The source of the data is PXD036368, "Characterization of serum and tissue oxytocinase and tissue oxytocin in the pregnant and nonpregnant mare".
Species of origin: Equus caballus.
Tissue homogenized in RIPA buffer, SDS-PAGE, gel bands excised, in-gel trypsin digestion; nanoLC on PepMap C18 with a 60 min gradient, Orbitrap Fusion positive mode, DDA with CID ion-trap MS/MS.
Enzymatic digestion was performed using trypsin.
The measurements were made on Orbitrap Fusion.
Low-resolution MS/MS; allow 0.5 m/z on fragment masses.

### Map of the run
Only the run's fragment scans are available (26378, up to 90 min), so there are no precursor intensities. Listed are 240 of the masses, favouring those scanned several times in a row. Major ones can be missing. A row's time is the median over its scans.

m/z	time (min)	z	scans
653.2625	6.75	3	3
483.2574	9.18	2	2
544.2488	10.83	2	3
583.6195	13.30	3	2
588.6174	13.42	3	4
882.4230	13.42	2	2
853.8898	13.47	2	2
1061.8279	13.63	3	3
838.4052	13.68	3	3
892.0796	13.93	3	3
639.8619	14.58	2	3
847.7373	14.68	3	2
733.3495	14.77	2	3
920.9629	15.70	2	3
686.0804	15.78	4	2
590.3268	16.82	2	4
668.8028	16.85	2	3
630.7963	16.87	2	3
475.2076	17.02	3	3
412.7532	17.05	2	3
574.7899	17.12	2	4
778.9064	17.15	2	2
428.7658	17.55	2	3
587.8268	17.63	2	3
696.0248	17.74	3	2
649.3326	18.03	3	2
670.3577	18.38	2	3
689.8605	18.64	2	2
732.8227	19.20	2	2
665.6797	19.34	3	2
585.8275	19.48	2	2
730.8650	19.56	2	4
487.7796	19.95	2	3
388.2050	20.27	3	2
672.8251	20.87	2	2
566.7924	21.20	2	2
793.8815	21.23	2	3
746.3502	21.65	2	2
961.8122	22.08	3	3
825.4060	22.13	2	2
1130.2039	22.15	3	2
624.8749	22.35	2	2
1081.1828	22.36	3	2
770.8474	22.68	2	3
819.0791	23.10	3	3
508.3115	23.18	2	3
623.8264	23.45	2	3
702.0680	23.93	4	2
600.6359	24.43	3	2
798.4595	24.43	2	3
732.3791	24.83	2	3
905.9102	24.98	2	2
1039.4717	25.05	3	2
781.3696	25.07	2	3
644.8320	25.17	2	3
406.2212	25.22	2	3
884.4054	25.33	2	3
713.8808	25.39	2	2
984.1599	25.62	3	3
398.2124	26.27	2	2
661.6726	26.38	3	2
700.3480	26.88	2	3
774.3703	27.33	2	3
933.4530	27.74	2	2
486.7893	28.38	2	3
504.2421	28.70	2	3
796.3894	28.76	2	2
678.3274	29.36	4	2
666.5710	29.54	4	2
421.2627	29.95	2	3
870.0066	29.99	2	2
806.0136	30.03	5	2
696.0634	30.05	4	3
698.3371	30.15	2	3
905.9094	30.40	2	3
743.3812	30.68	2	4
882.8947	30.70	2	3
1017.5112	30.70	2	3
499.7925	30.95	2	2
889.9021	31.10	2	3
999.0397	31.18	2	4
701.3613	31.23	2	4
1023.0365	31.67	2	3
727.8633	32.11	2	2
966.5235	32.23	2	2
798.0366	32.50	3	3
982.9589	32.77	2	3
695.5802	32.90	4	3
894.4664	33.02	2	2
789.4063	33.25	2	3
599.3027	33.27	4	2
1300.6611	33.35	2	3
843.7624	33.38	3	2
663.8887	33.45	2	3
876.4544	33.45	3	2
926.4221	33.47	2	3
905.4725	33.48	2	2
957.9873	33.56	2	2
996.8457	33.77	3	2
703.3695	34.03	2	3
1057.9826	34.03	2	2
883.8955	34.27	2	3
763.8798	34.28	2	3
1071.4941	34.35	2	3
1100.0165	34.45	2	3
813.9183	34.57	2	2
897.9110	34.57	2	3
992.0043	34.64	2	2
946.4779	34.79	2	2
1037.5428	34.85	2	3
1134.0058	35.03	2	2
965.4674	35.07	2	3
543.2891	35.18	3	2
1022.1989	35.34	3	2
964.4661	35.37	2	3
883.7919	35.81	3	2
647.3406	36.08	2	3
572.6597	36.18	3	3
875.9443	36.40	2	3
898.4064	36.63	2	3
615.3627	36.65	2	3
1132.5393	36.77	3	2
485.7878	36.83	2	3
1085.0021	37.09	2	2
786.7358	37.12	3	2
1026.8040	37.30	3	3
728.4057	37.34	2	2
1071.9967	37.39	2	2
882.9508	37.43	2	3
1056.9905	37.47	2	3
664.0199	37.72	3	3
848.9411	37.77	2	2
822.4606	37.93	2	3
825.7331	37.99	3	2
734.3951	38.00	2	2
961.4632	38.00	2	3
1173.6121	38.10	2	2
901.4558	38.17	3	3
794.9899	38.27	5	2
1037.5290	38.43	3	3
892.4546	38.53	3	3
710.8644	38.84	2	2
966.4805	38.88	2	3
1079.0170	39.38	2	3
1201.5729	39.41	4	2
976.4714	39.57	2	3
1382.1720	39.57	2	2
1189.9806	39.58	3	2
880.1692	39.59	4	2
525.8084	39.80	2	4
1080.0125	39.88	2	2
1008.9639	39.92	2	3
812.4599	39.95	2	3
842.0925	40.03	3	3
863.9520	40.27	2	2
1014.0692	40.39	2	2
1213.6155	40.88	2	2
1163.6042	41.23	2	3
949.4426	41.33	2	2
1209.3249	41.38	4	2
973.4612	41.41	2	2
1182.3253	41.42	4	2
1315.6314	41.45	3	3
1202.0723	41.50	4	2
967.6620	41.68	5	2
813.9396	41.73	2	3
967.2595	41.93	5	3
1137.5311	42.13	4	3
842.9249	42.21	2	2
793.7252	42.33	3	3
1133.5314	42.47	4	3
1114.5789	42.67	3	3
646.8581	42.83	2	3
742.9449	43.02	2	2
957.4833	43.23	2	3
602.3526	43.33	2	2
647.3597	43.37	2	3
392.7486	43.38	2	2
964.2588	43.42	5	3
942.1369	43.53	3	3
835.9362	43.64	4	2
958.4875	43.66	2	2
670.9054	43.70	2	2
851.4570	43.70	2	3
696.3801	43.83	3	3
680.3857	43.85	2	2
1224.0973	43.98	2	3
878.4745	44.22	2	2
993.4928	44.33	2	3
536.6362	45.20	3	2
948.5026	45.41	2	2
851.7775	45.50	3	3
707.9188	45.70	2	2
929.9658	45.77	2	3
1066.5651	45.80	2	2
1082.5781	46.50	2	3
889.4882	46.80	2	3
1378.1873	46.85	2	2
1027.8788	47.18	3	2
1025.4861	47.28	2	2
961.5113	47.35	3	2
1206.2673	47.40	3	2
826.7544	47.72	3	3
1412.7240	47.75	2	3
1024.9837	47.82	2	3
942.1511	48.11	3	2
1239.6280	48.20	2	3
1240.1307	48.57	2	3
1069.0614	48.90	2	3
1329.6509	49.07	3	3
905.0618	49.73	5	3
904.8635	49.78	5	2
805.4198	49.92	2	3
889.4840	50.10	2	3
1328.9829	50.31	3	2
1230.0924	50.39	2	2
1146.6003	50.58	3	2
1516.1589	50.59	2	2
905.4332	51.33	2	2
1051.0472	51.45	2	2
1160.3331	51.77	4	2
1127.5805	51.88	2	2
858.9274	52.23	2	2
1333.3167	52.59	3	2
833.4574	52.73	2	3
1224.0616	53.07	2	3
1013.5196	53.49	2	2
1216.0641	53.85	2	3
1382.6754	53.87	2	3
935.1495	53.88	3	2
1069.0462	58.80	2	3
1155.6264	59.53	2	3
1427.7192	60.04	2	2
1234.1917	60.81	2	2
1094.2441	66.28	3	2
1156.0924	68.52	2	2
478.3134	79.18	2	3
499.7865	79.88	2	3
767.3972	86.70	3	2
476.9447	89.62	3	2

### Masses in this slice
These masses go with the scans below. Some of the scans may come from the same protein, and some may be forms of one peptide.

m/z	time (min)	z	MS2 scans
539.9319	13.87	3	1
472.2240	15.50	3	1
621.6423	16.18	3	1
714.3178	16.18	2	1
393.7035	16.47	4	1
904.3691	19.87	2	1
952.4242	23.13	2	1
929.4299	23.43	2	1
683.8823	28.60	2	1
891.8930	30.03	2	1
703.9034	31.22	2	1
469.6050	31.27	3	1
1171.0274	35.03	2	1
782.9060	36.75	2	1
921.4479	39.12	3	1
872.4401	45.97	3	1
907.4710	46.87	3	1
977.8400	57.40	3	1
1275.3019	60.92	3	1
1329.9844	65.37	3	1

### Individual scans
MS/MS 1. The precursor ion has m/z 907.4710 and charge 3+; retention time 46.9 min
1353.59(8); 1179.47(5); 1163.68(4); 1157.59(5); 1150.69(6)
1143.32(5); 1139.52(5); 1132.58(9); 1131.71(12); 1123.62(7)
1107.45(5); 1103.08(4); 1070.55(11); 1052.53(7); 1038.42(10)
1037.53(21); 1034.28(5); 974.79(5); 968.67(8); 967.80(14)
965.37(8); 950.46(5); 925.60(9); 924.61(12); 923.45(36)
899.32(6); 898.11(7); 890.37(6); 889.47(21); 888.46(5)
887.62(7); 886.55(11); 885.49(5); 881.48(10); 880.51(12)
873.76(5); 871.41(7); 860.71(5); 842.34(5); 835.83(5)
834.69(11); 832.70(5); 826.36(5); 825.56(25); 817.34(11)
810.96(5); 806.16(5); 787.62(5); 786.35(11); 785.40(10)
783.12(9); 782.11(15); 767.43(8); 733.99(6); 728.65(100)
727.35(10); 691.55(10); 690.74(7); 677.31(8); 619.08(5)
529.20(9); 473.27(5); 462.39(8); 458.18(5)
Ranked matches:
1. SVASIGGNVITASPISDLNPVFM(+15.99)ASGAK with an M+1 precursor (confidence 0.85)
2. anything else (confidence 0.15)
Protein: a variant or close relative of Xanthine dehydrogenase/oxidase (LOC100054601, A0A3Q2H3V8)
Annotation: 727.35 y7, 923.45 y9, 462.39 y9^2+, 1037.53 y10, 1150.69 y11, 677.31 y13^2+, 782.11 y15^2+, 825.56 y16^2+, 967.80 y19^2+, 1103.08 y22^2+, 1131.71 y23^2+, 458.18 b5, 1070.55 b12, 1157.59 b13, 767.43 b9-H2O, 880.51 b10-H2O, 1052.53 b12-H2O, 1139.52 b13-H2O, 785.40 b9 or b17^2+, 924.61 y9 isotope, 1038.42 y10 isotope

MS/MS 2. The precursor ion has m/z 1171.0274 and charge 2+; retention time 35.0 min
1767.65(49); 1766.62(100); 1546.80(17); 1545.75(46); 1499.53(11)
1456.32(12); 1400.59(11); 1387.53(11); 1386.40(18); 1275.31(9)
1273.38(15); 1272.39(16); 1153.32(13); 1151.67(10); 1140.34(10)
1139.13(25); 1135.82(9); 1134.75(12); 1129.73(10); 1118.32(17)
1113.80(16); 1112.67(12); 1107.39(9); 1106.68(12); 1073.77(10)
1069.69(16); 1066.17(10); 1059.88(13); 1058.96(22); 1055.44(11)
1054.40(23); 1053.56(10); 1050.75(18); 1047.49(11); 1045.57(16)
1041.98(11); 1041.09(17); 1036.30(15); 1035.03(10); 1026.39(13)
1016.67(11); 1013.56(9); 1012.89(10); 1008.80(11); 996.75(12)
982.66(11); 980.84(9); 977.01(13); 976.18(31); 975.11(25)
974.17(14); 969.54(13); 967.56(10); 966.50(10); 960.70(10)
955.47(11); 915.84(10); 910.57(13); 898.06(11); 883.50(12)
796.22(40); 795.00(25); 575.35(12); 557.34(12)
Ranked matches:
1. LQM(+15.99)SVPGILNPHEIPEEM(+15.99)C(+57.02)D (confidence 0.90)
Protein: Exportin-1 (XPO1, A0A3Q2IHI6)
Annotation: 796.22 y6, 1272.39 y10, 1386.40 y11, 1499.53 y12, 1766.62 y15, 575.35 b5, 955.47 b9, 1069.69 b10, 1545.75 b14, 557.34 b5-H2O, 1273.38 y10 isotope, 1387.53 y11 isotope, 1546.80 b14 isotope, 1767.65 y15 isotope

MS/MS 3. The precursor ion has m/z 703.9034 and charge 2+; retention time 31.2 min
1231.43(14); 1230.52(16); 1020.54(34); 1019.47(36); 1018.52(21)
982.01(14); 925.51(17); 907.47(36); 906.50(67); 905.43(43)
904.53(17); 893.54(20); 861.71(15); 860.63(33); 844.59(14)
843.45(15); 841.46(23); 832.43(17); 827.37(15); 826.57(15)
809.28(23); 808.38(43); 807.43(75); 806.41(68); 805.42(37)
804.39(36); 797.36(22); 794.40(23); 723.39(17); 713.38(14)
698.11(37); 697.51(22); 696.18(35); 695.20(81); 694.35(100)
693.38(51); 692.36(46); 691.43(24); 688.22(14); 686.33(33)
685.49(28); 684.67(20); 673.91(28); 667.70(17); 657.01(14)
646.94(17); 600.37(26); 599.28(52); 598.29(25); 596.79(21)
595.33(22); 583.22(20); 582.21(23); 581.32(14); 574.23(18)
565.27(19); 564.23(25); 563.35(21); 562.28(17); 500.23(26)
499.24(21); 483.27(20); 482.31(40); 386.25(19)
Ranked matches:
1. TLLDAVAQLPTHK (confidence 0.90)
Protein: a variant or close relative of Xanthine dehydrogenase/oxidase (LOC100054601, A0A3Q2H3V8)
Annotation: 482.31 y4, 595.33 y5, 723.39 y6, 794.40 y7, 893.54 y8, 596.79 y11^2+, 925.51 b9

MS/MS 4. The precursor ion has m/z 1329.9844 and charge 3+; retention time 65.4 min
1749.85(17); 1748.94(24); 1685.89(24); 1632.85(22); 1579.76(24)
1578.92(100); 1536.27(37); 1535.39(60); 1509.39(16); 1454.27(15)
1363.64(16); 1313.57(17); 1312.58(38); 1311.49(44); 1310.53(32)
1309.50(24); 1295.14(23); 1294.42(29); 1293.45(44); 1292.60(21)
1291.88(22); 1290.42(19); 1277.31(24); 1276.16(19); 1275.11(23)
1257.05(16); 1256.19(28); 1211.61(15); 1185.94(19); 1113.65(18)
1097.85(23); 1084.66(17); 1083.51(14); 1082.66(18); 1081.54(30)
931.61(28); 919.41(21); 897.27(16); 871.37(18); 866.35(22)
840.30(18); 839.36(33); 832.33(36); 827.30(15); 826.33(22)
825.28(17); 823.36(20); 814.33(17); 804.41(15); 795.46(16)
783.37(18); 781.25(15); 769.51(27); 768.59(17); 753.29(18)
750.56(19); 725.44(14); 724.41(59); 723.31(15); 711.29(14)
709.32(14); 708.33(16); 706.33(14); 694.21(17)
Ranked matches:
1. DQM(+15.99)QVTLSPSLFNPEEFM(+15.99)PLDPTQEPIFPPELLR (confidence 0.90)
Protein: Xanthine dehydrogenase/oxidase (LOC100054601, A0A3Q2H3V8)
Annotation: 724.41 y6, 871.37 y7, 1081.54 y9, 931.61 y16^2+, 1256.19 y21^2+, 1535.39 y26^2+, 1578.92 y27^2+, 1685.89 y29^2+, 832.33 b7, 919.41 b8, 1363.64 b12, 1275.11 b22^2+, 1454.27 b25^2+, 1632.85 b28^2+, 706.33 y6-H2O, 814.33 b7-H2O, 725.44 y6 isotope, 1082.66 y9 isotope

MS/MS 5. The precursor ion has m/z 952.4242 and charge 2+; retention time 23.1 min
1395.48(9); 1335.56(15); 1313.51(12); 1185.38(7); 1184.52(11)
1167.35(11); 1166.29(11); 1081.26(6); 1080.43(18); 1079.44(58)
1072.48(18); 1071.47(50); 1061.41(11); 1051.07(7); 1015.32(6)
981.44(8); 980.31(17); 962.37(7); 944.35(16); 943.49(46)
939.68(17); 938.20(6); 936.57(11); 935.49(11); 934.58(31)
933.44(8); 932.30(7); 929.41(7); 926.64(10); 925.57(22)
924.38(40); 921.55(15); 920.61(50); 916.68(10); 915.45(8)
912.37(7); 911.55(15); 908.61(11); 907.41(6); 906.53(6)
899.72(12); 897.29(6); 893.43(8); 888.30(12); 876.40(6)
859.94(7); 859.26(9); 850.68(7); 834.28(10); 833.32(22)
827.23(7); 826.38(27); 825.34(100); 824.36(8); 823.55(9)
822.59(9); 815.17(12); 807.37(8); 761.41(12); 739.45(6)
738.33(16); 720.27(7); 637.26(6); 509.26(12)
Ranked matches:
1. GEAGEM(+15.99)ELFVSTQNTM(+15.99)K (confidence 0.99)
Protein: Xanthine dehydrogenase/oxidase (LOC100054601, A0A3Q2H3V8)
Annotation: 509.26 y4, 637.26 y5, 738.33 y6, 825.34 y7, 924.38 y8, 1071.47 y9, 1184.52 y10, 1313.51 y11, 833.32 b8, 980.31 b9, 1079.44 b10, 1395.48 b13, 807.37 y7-H2O, 906.53 y8-H2O, 907.41 y8-NH3, 962.37 b9-H2O, 1061.41 b10-H2O, 943.49 precursor-H2O^2+, 739.45 y6 isotope, 826.38 y7 isotope, 834.28 b8 isotope, 925.57 y8 isotope, 981.44 b9 isotope, 1072.48 y9 isotope, 1080.43 b10 isotope, 1185.38 y10 isotope

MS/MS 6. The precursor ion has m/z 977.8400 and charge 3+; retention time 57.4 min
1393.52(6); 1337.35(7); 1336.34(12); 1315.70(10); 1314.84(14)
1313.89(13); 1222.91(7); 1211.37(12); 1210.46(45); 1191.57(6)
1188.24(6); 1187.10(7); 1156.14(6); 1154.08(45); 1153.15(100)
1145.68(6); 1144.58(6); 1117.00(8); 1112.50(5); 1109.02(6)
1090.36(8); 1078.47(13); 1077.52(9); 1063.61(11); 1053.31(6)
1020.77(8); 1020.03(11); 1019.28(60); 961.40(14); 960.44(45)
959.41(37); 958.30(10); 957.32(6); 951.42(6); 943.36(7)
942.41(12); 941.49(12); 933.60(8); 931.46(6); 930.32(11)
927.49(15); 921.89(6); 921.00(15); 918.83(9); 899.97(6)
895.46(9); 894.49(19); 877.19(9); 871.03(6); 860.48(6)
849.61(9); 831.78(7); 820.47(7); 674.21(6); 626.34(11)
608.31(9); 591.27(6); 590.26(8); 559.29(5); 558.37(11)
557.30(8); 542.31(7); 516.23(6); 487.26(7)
Ranked matches:
1. ISTPLNPGNPVNNQM(+15.99)FIQEYVANLLK with an M+1 precursor (confidence 0.90)
Protein: Exportin-1 (XPO1, A0A3Q2IHI6)
Annotation: 487.26 y4, 558.37 y5, 820.47 y7, 1077.52 y9, 921.00 y15^2+, 1019.28 y17^2+, 1153.15 y20^2+, 1210.46 y21^2+, 626.34 b6, 894.49 b9, 871.03 b16^2+, 927.49 b17^2+, 1187.10 b21^2+, 1222.91 b22^2+, 1336.34 b24^2+, 608.31 b6-H2O, 559.29 y5 isotope, 895.46 b9 isotope

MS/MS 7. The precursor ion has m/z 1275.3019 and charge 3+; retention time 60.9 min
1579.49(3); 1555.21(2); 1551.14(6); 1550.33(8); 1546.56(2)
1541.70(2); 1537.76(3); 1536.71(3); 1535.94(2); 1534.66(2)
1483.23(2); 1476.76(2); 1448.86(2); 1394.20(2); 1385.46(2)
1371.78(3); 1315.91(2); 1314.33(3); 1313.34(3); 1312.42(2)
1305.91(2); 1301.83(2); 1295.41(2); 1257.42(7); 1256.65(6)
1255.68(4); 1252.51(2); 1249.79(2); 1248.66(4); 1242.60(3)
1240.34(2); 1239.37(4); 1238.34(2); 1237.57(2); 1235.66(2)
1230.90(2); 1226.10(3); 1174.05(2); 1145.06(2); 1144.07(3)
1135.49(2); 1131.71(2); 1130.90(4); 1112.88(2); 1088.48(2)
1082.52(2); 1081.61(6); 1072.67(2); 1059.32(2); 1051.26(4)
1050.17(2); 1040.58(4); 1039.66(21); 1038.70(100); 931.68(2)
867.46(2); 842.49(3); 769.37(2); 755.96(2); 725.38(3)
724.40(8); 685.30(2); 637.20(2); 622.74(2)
Ranked matches:
1. DHTVTLSPSLFNPEEFM(+15.99)PLDPTQEPIFPPELLR with an M+1 precursor (confidence 0.30)
2. DHTVTLSPSLFNPEEFM(+15.99)PLDPTQ(+0.98)EPIFPPELLR (confidence 0.05)
3. anything else (confidence 0.65)
Protein: a variant or close relative of Xanthine dehydrogenase/oxidase (LOC100054601, A0A3Q2H3V8), if the peptide is right
Annotation for the leading candidate: 724.40 y6, 1081.61 y9, 1536.71 y13, 931.68 y16^2+, 1313.34 y22^2+, 1144.07 b20^2+, 1371.78 b24^2+, 1550.33 b27^2+, 725.38 y6 isotope, 1082.52 y9 isotope, 1537.76 y13 isotope

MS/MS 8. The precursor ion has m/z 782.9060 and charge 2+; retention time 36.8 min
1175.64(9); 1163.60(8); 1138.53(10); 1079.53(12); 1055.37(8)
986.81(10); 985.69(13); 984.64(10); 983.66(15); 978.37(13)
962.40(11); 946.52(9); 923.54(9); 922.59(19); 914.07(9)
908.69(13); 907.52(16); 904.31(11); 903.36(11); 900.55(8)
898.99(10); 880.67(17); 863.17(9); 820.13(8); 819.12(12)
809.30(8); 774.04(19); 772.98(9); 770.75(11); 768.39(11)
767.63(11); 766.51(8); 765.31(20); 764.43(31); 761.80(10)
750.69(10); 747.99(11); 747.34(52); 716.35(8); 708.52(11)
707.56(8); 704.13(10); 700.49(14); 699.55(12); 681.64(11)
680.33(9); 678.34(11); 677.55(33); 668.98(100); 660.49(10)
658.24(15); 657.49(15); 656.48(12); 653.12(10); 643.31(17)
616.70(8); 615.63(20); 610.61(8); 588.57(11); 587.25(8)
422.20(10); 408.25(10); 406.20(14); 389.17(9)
Ranked matches:
1. LDPTC(+57.02)ASATLLFQK (confidence 0.90)
Protein: Xanthine dehydrogenase/oxidase (LOC100054601, A0A3Q2H3V8)
Annotation: 422.20 y3, 907.52 y8, 978.37 y9, 1138.53 y10, 668.98 y12^2+, 587.25 b5, 658.24 b6, 774.04 precursor-H2O^2+

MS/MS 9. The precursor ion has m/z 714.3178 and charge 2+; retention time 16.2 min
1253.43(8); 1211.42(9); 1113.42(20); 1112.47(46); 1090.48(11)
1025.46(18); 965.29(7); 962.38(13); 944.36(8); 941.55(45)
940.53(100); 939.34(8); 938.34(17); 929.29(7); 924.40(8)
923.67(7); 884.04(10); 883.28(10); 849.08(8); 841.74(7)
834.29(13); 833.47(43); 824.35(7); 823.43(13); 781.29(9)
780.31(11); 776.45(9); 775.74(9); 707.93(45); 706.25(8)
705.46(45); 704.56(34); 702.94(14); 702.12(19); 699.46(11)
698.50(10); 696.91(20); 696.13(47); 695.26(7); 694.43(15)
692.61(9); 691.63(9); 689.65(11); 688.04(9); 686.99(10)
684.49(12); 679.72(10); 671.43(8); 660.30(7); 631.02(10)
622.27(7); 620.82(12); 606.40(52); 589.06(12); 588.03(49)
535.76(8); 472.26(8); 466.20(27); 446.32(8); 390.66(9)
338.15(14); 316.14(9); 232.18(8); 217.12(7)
Ranked matches:
1. SEVSSDEDIQYR (confidence 0.99)
Protein: Trifunctional enzyme subunit alpha, mitochondrial (HADHA, A0A9L0R7T0)
Annotation: 338.15 y2, 466.20 y3, 694.43 y5, 823.43 y6, 938.34 y7, 1025.46 y8, 1112.47 y9, 1211.42 y10, 606.40 y10^2+, 217.12 b2, 316.14 b3, 962.38 b9, 1090.48 b10, 1253.43 b11, 472.26 b5-H2O, 944.36 b9-H2O, 705.46 precursor-H2O^2+, 695.26 y5 isotope, 824.35 y6 isotope, 939.34 y7 isotope, 1113.42 y9 isotope

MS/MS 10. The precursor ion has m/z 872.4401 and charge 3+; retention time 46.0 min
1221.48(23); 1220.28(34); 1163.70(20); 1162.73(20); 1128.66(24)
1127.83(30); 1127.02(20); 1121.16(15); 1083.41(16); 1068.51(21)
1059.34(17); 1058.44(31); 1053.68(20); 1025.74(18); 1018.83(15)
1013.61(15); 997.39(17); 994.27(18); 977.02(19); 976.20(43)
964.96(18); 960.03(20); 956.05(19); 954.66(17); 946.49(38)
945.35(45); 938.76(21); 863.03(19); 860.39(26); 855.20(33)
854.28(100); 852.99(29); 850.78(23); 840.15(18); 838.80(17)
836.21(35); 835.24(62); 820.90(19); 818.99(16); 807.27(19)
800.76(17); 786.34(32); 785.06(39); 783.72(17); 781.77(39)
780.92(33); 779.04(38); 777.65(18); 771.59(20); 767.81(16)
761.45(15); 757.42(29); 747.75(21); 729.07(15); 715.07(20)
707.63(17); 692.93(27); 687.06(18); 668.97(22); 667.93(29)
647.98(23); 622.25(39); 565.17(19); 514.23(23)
Ranked matches:
1. VLFKPGTTQIEELVLC(+57.02)YGGM(+15.99)ADR with an M+2 precursor (confidence 0.95)
Protein: a variant or close relative of Xanthine dehydrogenase/oxidase (LOC100054601, A0A3Q2H3V8)
Annotation: 565.17 y5, 622.25 y6, 785.06 y7, 945.35 y8, 1058.44 y9, 1127.83 y20^2+, 729.07 b13^2+, 835.24 b15^2+, 1053.68 b19^2+, 1127.02 b20^2+, 1162.73 b21^2+, 1220.28 b22^2+, 1059.34 y9 isotope

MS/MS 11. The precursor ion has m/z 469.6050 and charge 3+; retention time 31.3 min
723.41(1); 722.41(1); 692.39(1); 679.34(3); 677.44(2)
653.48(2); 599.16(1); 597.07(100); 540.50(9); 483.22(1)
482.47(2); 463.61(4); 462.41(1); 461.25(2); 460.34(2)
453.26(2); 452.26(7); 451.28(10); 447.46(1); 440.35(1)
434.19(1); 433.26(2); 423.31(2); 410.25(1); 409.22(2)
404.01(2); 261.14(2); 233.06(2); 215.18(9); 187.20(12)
Ranked matches:
1. TLLDAVAQLPTHK (confidence 0.99)
Protein: a variant or close relative of Xanthine dehydrogenase/oxidase (LOC100054601, A0A3Q2H3V8)
Annotation: 540.50 y10^2+, 597.07 y11^2+, 653.48 y12^2+, 215.18 b2, 187.20 a2

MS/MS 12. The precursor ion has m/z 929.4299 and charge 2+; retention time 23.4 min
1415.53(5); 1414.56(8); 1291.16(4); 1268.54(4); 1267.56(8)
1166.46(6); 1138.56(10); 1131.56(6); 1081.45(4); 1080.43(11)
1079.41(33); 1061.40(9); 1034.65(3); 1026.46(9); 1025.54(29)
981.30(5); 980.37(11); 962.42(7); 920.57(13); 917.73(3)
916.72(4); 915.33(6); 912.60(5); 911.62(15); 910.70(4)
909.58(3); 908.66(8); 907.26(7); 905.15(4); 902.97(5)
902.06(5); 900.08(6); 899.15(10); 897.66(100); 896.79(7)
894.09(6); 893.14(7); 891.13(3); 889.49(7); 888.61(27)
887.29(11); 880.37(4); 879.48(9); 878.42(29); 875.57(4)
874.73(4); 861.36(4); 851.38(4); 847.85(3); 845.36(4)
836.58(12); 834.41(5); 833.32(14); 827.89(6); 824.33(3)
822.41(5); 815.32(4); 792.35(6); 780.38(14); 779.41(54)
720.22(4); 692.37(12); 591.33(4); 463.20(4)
Ranked matches:
1. GEAGEM(+15.99)ELFVSTQNTTK (confidence 0.99)
Protein: a variant or close relative of Xanthine dehydrogenase/oxidase (LOC100054601, A0A3Q2H3V8)
Annotation: 463.20 y4, 591.33 y5, 692.37 y6, 779.41 y7, 878.42 y8, 1025.54 y9, 1138.56 y10, 1414.56 y12, 836.58 y15^2+, 720.22 b7, 833.32 b8, 980.37 b9, 1079.41 b10, 1166.46 b11, 861.36 y8-NH3, 815.32 b8-H2O, 962.42 b9-H2O, 1061.40 b10-H2O, 920.57 precursor-H2O^2+, 780.38 y7 isotope, 834.41 b8 isotope, 879.48 y8 isotope, 981.30 b9 isotope, 1026.46 y9 isotope, 1080.43 b10 isotope, 1415.53 y12 isotope

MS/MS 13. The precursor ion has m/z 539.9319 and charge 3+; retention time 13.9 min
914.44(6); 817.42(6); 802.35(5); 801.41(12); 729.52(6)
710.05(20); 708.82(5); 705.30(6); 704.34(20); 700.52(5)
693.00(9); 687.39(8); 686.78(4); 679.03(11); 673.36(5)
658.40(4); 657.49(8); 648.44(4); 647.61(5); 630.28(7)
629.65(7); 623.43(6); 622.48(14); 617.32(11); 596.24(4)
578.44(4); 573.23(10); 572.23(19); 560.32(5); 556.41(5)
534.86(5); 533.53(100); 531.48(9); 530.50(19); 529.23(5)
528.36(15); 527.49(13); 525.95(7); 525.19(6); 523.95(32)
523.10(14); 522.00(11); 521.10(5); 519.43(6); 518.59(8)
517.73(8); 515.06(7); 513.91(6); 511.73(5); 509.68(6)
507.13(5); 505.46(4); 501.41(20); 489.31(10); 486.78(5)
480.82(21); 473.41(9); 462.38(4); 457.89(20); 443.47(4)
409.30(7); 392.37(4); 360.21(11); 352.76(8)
Ranked matches:
1. TNQEVTQISQEGQR (confidence 0.99)
Protein: Trifunctional enzyme subunit alpha, mitochondrial (HADHA, A0A9L0R7T0)
Annotation: 360.21 y3, 489.31 y4, 617.32 y5, 704.34 y6, 817.42 y7, 409.30 y7^2+, 473.41 y8^2+, 523.95 y9^2+, 572.23 b5, 673.36 b6, 801.41 b7, 914.44 b8, 457.89 b8^2+, 501.41 b9^2+, 693.00 y12-H2O^2+, 705.30 y6 isotope, 802.35 b7 isotope

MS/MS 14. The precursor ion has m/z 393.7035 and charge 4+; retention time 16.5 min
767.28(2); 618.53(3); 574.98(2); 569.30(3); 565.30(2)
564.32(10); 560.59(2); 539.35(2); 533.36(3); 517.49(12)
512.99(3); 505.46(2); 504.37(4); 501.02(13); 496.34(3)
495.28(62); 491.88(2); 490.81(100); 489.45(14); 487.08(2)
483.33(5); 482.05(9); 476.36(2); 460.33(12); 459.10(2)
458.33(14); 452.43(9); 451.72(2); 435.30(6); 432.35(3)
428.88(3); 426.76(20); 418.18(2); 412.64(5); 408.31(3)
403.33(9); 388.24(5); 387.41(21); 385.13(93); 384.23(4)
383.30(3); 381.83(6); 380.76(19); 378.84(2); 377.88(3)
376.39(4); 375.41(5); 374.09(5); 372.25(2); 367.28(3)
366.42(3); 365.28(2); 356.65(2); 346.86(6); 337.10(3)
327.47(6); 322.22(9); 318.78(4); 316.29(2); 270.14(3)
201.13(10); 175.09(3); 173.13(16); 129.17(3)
Ranked matches:
1. AQHSDNNIKELFR (confidence 0.99)
Protein: Xanthine dehydrogenase/oxidase (LOC100054601, A0A3Q2H3V8)
Annotation: 175.09 y1, 322.22 y2, 435.30 y3, 564.32 y4, 403.33 y6^2+, 460.33 y7^2+, 517.49 y8^2+, 458.33 y11^3+, 501.02 y12^3+, 539.35 b5, 767.28 b7, 565.30 y4 isotope

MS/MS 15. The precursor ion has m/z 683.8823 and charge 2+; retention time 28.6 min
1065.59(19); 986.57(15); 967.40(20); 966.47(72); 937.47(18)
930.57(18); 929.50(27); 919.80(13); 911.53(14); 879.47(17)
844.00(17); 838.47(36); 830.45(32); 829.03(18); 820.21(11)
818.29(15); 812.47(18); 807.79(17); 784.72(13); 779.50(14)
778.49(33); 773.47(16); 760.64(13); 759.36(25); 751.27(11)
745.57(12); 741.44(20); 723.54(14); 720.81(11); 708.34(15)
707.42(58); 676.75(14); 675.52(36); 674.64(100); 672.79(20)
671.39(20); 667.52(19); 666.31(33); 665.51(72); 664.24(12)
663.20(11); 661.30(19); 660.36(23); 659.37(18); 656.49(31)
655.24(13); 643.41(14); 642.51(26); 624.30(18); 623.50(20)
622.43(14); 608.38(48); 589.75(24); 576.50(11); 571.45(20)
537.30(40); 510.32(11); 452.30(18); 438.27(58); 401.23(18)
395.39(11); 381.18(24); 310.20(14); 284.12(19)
Ranked matches:
1. STLVSTAVAVGAYK (confidence 0.99)
Protein: a variant or close relative of Xanthine dehydrogenase/oxidase (LOC100054601, A0A3Q2H3V8)
Annotation: 310.20 y2, 381.18 y3, 438.27 y4, 537.30 y5, 608.38 y6, 707.42 y7, 778.49 y8, 879.47 y9, 966.47 y10, 1065.59 y11, 401.23 b4, 660.36 b7, 759.36 b8, 830.45 b9, 929.50 b10, 986.57 b11, 284.12 b3-H2O, 741.44 b8-H2O, 812.47 b9-H2O, 911.53 b10-H2O, 674.64 precursor-H2O^2+, 708.34 y7 isotope, 779.50 y8 isotope, 930.57 b10 isotope, 967.40 y10 isotope

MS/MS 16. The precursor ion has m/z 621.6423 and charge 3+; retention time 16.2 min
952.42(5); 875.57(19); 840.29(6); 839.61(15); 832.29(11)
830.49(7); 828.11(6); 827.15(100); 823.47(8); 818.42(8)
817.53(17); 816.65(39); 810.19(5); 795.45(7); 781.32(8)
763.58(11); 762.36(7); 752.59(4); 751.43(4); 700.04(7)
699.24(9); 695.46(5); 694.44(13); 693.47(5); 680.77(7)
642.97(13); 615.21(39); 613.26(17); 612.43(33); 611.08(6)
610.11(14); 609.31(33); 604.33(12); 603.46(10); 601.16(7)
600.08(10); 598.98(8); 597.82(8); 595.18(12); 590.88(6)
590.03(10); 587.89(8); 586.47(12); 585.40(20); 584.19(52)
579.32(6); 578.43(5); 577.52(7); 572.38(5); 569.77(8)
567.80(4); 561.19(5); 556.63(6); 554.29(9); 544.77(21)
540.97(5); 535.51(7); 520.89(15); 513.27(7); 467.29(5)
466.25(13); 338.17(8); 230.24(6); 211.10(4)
Relative to scan 9, this peptide measures about 435.28 Da heavier. Shared peaks include scan 9's y2, y3, y5 and y6. Shifted by that mass: scan 9's b3 to 751.43 (b7 here).
Ranked matches:
1. IPPKSEVSSDEDIQYR (confidence 0.99)
Protein: Trifunctional enzyme subunit alpha, mitochondrial (HADHA, A0A9L0R7T0)
Annotation: 338.17 y2, 466.25 y3, 579.32 y4, 694.44 y5, 823.47 y6, 827.15 y14^2+, 875.57 y15^2+, 584.19 y15^3+, 211.10 b2, 751.43 b7, 520.89 b10^2+, 642.97 b12^2+, 699.24 b13^2+, 763.58 b14^2+, 467.29 y3 isotope, 695.46 y5 isotope

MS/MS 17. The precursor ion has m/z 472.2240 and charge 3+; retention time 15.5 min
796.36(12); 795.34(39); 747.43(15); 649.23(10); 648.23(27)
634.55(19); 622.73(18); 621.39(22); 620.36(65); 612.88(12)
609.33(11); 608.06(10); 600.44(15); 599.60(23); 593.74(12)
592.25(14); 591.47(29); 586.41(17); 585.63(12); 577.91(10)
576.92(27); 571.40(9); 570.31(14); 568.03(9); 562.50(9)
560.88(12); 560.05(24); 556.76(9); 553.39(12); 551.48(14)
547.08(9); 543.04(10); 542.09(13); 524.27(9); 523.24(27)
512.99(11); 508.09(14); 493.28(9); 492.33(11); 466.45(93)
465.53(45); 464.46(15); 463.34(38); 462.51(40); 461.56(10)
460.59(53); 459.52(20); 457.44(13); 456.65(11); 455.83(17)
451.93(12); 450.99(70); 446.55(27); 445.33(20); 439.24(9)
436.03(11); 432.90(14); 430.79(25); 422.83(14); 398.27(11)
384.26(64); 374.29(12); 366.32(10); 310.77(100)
Ranked matches:
1. M(+15.99)DHTFFPGYRK (confidence 0.99)
Protein: Xanthine dehydrogenase/oxidase (LOC100054601, A0A3Q2H3V8)
Annotation: 523.24 y4, 620.36 y5, 310.77 y5^2+, 384.26 y6^2+, 576.92 y9^2+, 648.23 b5, 795.34 b6, 398.27 b6^2+, 556.76 b9^2+, 524.27 y4 isotope, 621.39 y5 isotope, 649.23 b5 isotope, 796.36 b6 isotope

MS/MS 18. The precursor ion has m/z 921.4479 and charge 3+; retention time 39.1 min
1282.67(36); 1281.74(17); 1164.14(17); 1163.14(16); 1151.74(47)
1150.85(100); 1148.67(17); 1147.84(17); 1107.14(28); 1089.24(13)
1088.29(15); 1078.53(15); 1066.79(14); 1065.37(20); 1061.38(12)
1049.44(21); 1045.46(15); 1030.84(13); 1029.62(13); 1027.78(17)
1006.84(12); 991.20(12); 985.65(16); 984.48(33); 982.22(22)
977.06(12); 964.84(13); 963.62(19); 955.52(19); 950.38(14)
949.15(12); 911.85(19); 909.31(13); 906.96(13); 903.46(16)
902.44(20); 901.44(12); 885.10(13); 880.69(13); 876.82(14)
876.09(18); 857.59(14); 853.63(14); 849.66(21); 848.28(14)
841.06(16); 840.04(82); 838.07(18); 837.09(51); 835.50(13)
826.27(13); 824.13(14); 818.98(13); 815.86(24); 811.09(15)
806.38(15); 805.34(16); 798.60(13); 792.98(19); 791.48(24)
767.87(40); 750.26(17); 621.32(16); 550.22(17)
Ranked matches:
1. IVALEVDHYSNAGNTLDLSEAIM(+15.99)DR (confidence 0.90)
Protein: Xanthine dehydrogenase/oxidase (LOC100054601, A0A3Q2H3V8)
Annotation: 550.22 y4, 750.26 y6, 837.09 y7, 950.38 y8, 1065.37 y9, 792.98 b15^2+, 849.66 b16^2+, 906.96 b17^2+, 963.62 b18^2+, 1006.84 b19^2+, 1107.14 b21^2+, 621.32 y5 or b11^2+, 838.07 y7 isotope

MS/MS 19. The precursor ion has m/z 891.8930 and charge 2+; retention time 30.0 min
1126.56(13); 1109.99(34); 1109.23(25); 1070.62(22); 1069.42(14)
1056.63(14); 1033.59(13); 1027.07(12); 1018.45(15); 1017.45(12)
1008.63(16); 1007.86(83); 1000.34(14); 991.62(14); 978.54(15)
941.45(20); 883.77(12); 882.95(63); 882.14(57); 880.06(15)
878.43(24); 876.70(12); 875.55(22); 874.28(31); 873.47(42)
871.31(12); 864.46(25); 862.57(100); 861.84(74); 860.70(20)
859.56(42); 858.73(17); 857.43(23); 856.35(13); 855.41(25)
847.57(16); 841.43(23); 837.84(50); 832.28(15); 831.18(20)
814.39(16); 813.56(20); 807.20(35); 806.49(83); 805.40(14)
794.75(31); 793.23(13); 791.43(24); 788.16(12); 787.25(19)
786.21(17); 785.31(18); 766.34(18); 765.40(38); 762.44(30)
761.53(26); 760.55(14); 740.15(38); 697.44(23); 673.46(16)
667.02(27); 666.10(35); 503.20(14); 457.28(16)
Ranked matches: not identified

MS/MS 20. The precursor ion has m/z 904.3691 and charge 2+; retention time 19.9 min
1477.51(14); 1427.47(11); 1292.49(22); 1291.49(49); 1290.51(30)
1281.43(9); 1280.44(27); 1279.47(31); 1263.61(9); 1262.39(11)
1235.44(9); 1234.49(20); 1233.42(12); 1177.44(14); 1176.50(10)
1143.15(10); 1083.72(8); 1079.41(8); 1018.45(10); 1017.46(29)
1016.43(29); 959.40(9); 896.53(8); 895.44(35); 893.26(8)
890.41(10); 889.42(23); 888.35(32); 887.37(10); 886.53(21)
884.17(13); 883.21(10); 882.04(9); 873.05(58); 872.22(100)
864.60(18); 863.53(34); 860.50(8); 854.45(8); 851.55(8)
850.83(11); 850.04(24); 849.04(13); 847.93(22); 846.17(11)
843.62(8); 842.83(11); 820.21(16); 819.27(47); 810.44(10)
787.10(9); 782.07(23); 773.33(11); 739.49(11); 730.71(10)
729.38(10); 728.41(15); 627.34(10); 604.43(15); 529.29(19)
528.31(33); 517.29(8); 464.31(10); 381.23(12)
Ranked matches:
1. LGC(+57.02)GEGGC(+57.02)GAC(+57.02)TVM(+15.99)FSK with an M+1 precursor (confidence 0.99)
Protein: Xanthine dehydrogenase/oxidase (LOC100054601, A0A3Q2H3V8)
Annotation: 381.23 y3, 528.31 y4, 627.34 y5, 728.41 y6, 888.35 y7, 959.40 y8, 1016.43 y9, 1176.50 y10, 1233.42 y11, 1290.51 y12, 819.27 y15^2+, 517.29 b5, 1079.41 b11, 1279.47 b13, 773.33 b8-H2O, 889.42 y7 isotope, 1280.44 b13 isotope

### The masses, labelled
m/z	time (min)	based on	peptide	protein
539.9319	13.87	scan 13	TNQEVTQISQEGQR	HADHA
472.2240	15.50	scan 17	M(+15.99)DHTFFPGYRK	Xanthine dehydrogenase/oxidase (A0A3Q2H3V8)
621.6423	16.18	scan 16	IPPKSEVSSDEDIQYR	HADHA
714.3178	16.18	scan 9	SEVSSDEDIQYR	HADHA
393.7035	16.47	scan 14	AQHSDNNIKELFR	Xanthine dehydrogenase/oxidase (A0A3Q2H3V8)
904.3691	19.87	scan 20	LGC(+57.02)GEGGC(+57.02)GAC(+57.02)TVM(+15.99)FSK with an M+1 precursor	Xanthine dehydrogenase/oxidase (A0A3Q2H3V8)
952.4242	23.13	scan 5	GEAGEM(+15.99)ELFVSTQNTM(+15.99)K	Xanthine dehydrogenase/oxidase (A0A3Q2H3V8)
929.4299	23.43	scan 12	GEAGEM(+15.99)ELFVSTQNTTK	a variant or close relative of Xanthine dehydrogenase/oxidase (A0A3Q2H3V8)
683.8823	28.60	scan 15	STLVSTAVAVGAYK	a variant or close relative of Xanthine dehydrogenase/oxidase (A0A3Q2H3V8)
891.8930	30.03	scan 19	unknown	-
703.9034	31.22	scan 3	TLLDAVAQLPTHK	a variant or close relative of Xanthine dehydrogenase/oxidase (A0A3Q2H3V8)
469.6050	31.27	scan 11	TLLDAVAQLPTHK	a variant or close relative of Xanthine dehydrogenase/oxidase (A0A3Q2H3V8)
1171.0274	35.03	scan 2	LQM(+15.99)SVPGILNPHEIPEEM(+15.99)C(+57.02)D	XPO1
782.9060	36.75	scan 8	LDPTC(+57.02)ASATLLFQK	Xanthine dehydrogenase/oxidase (A0A3Q2H3V8)
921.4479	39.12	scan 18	IVALEVDHYSNAGNTLDLSEAIM(+15.99)DR	Xanthine dehydrogenase/oxidase (A0A3Q2H3V8)
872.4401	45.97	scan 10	VLFKPGTTQIEELVLC(+57.02)YGGM(+15.99)ADR with an M+2 precursor	a variant or close relative of Xanthine dehydrogenase/oxidase (A0A3Q2H3V8)
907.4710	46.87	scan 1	SVASIGGNVITASPISDLNPVFM(+15.99)ASGAK with an M+1 precursor	a variant or close relative of Xanthine dehydrogenase/oxidase (A0A3Q2H3V8)
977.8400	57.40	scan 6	ISTPLNPGNPVNNQM(+15.99)FIQEYVANLLK with an M+1 precursor	XPO1
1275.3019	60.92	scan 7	DHTVTLSPSLFNPEEFM(+15.99)PLDPTQEPIFPPELLR with an M+1 precursor (only a guess)	a variant or close relative of Xanthine dehydrogenase/oxidase (A0A3Q2H3V8), if the peptide is right
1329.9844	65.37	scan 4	DQM(+15.99)QVTLSPSLFNPEEFM(+15.99)PLDPTQEPIFPPELLR	Xanthine dehydrogenase/oxidase (A0A3Q2H3V8)

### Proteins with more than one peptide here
- Scans 1, 3, 4, 5, 8, 10, 11, 12, 14, 15, 17, 18 and 20: 12 peptides of Xanthine dehydrogenase/oxidase (LOC100054601, A0A3Q2H3V8) or of its close relatives. Scan 7 may belong here too.
- Scans 2 and 6: 2 peptides of Exportin-1 (XPO1, A0A3Q2IHI6). These scans cover residues 1006-1031 and 1100-1119 of its 1119 residues.
- Scans 9, 13 and 16: 3 peptides of Trifunctional enzyme subunit alpha, mitochondrial (HADHA, A0A9L0R7T0). These scans cover residues 97-110 and 646-661 of its 748 residues.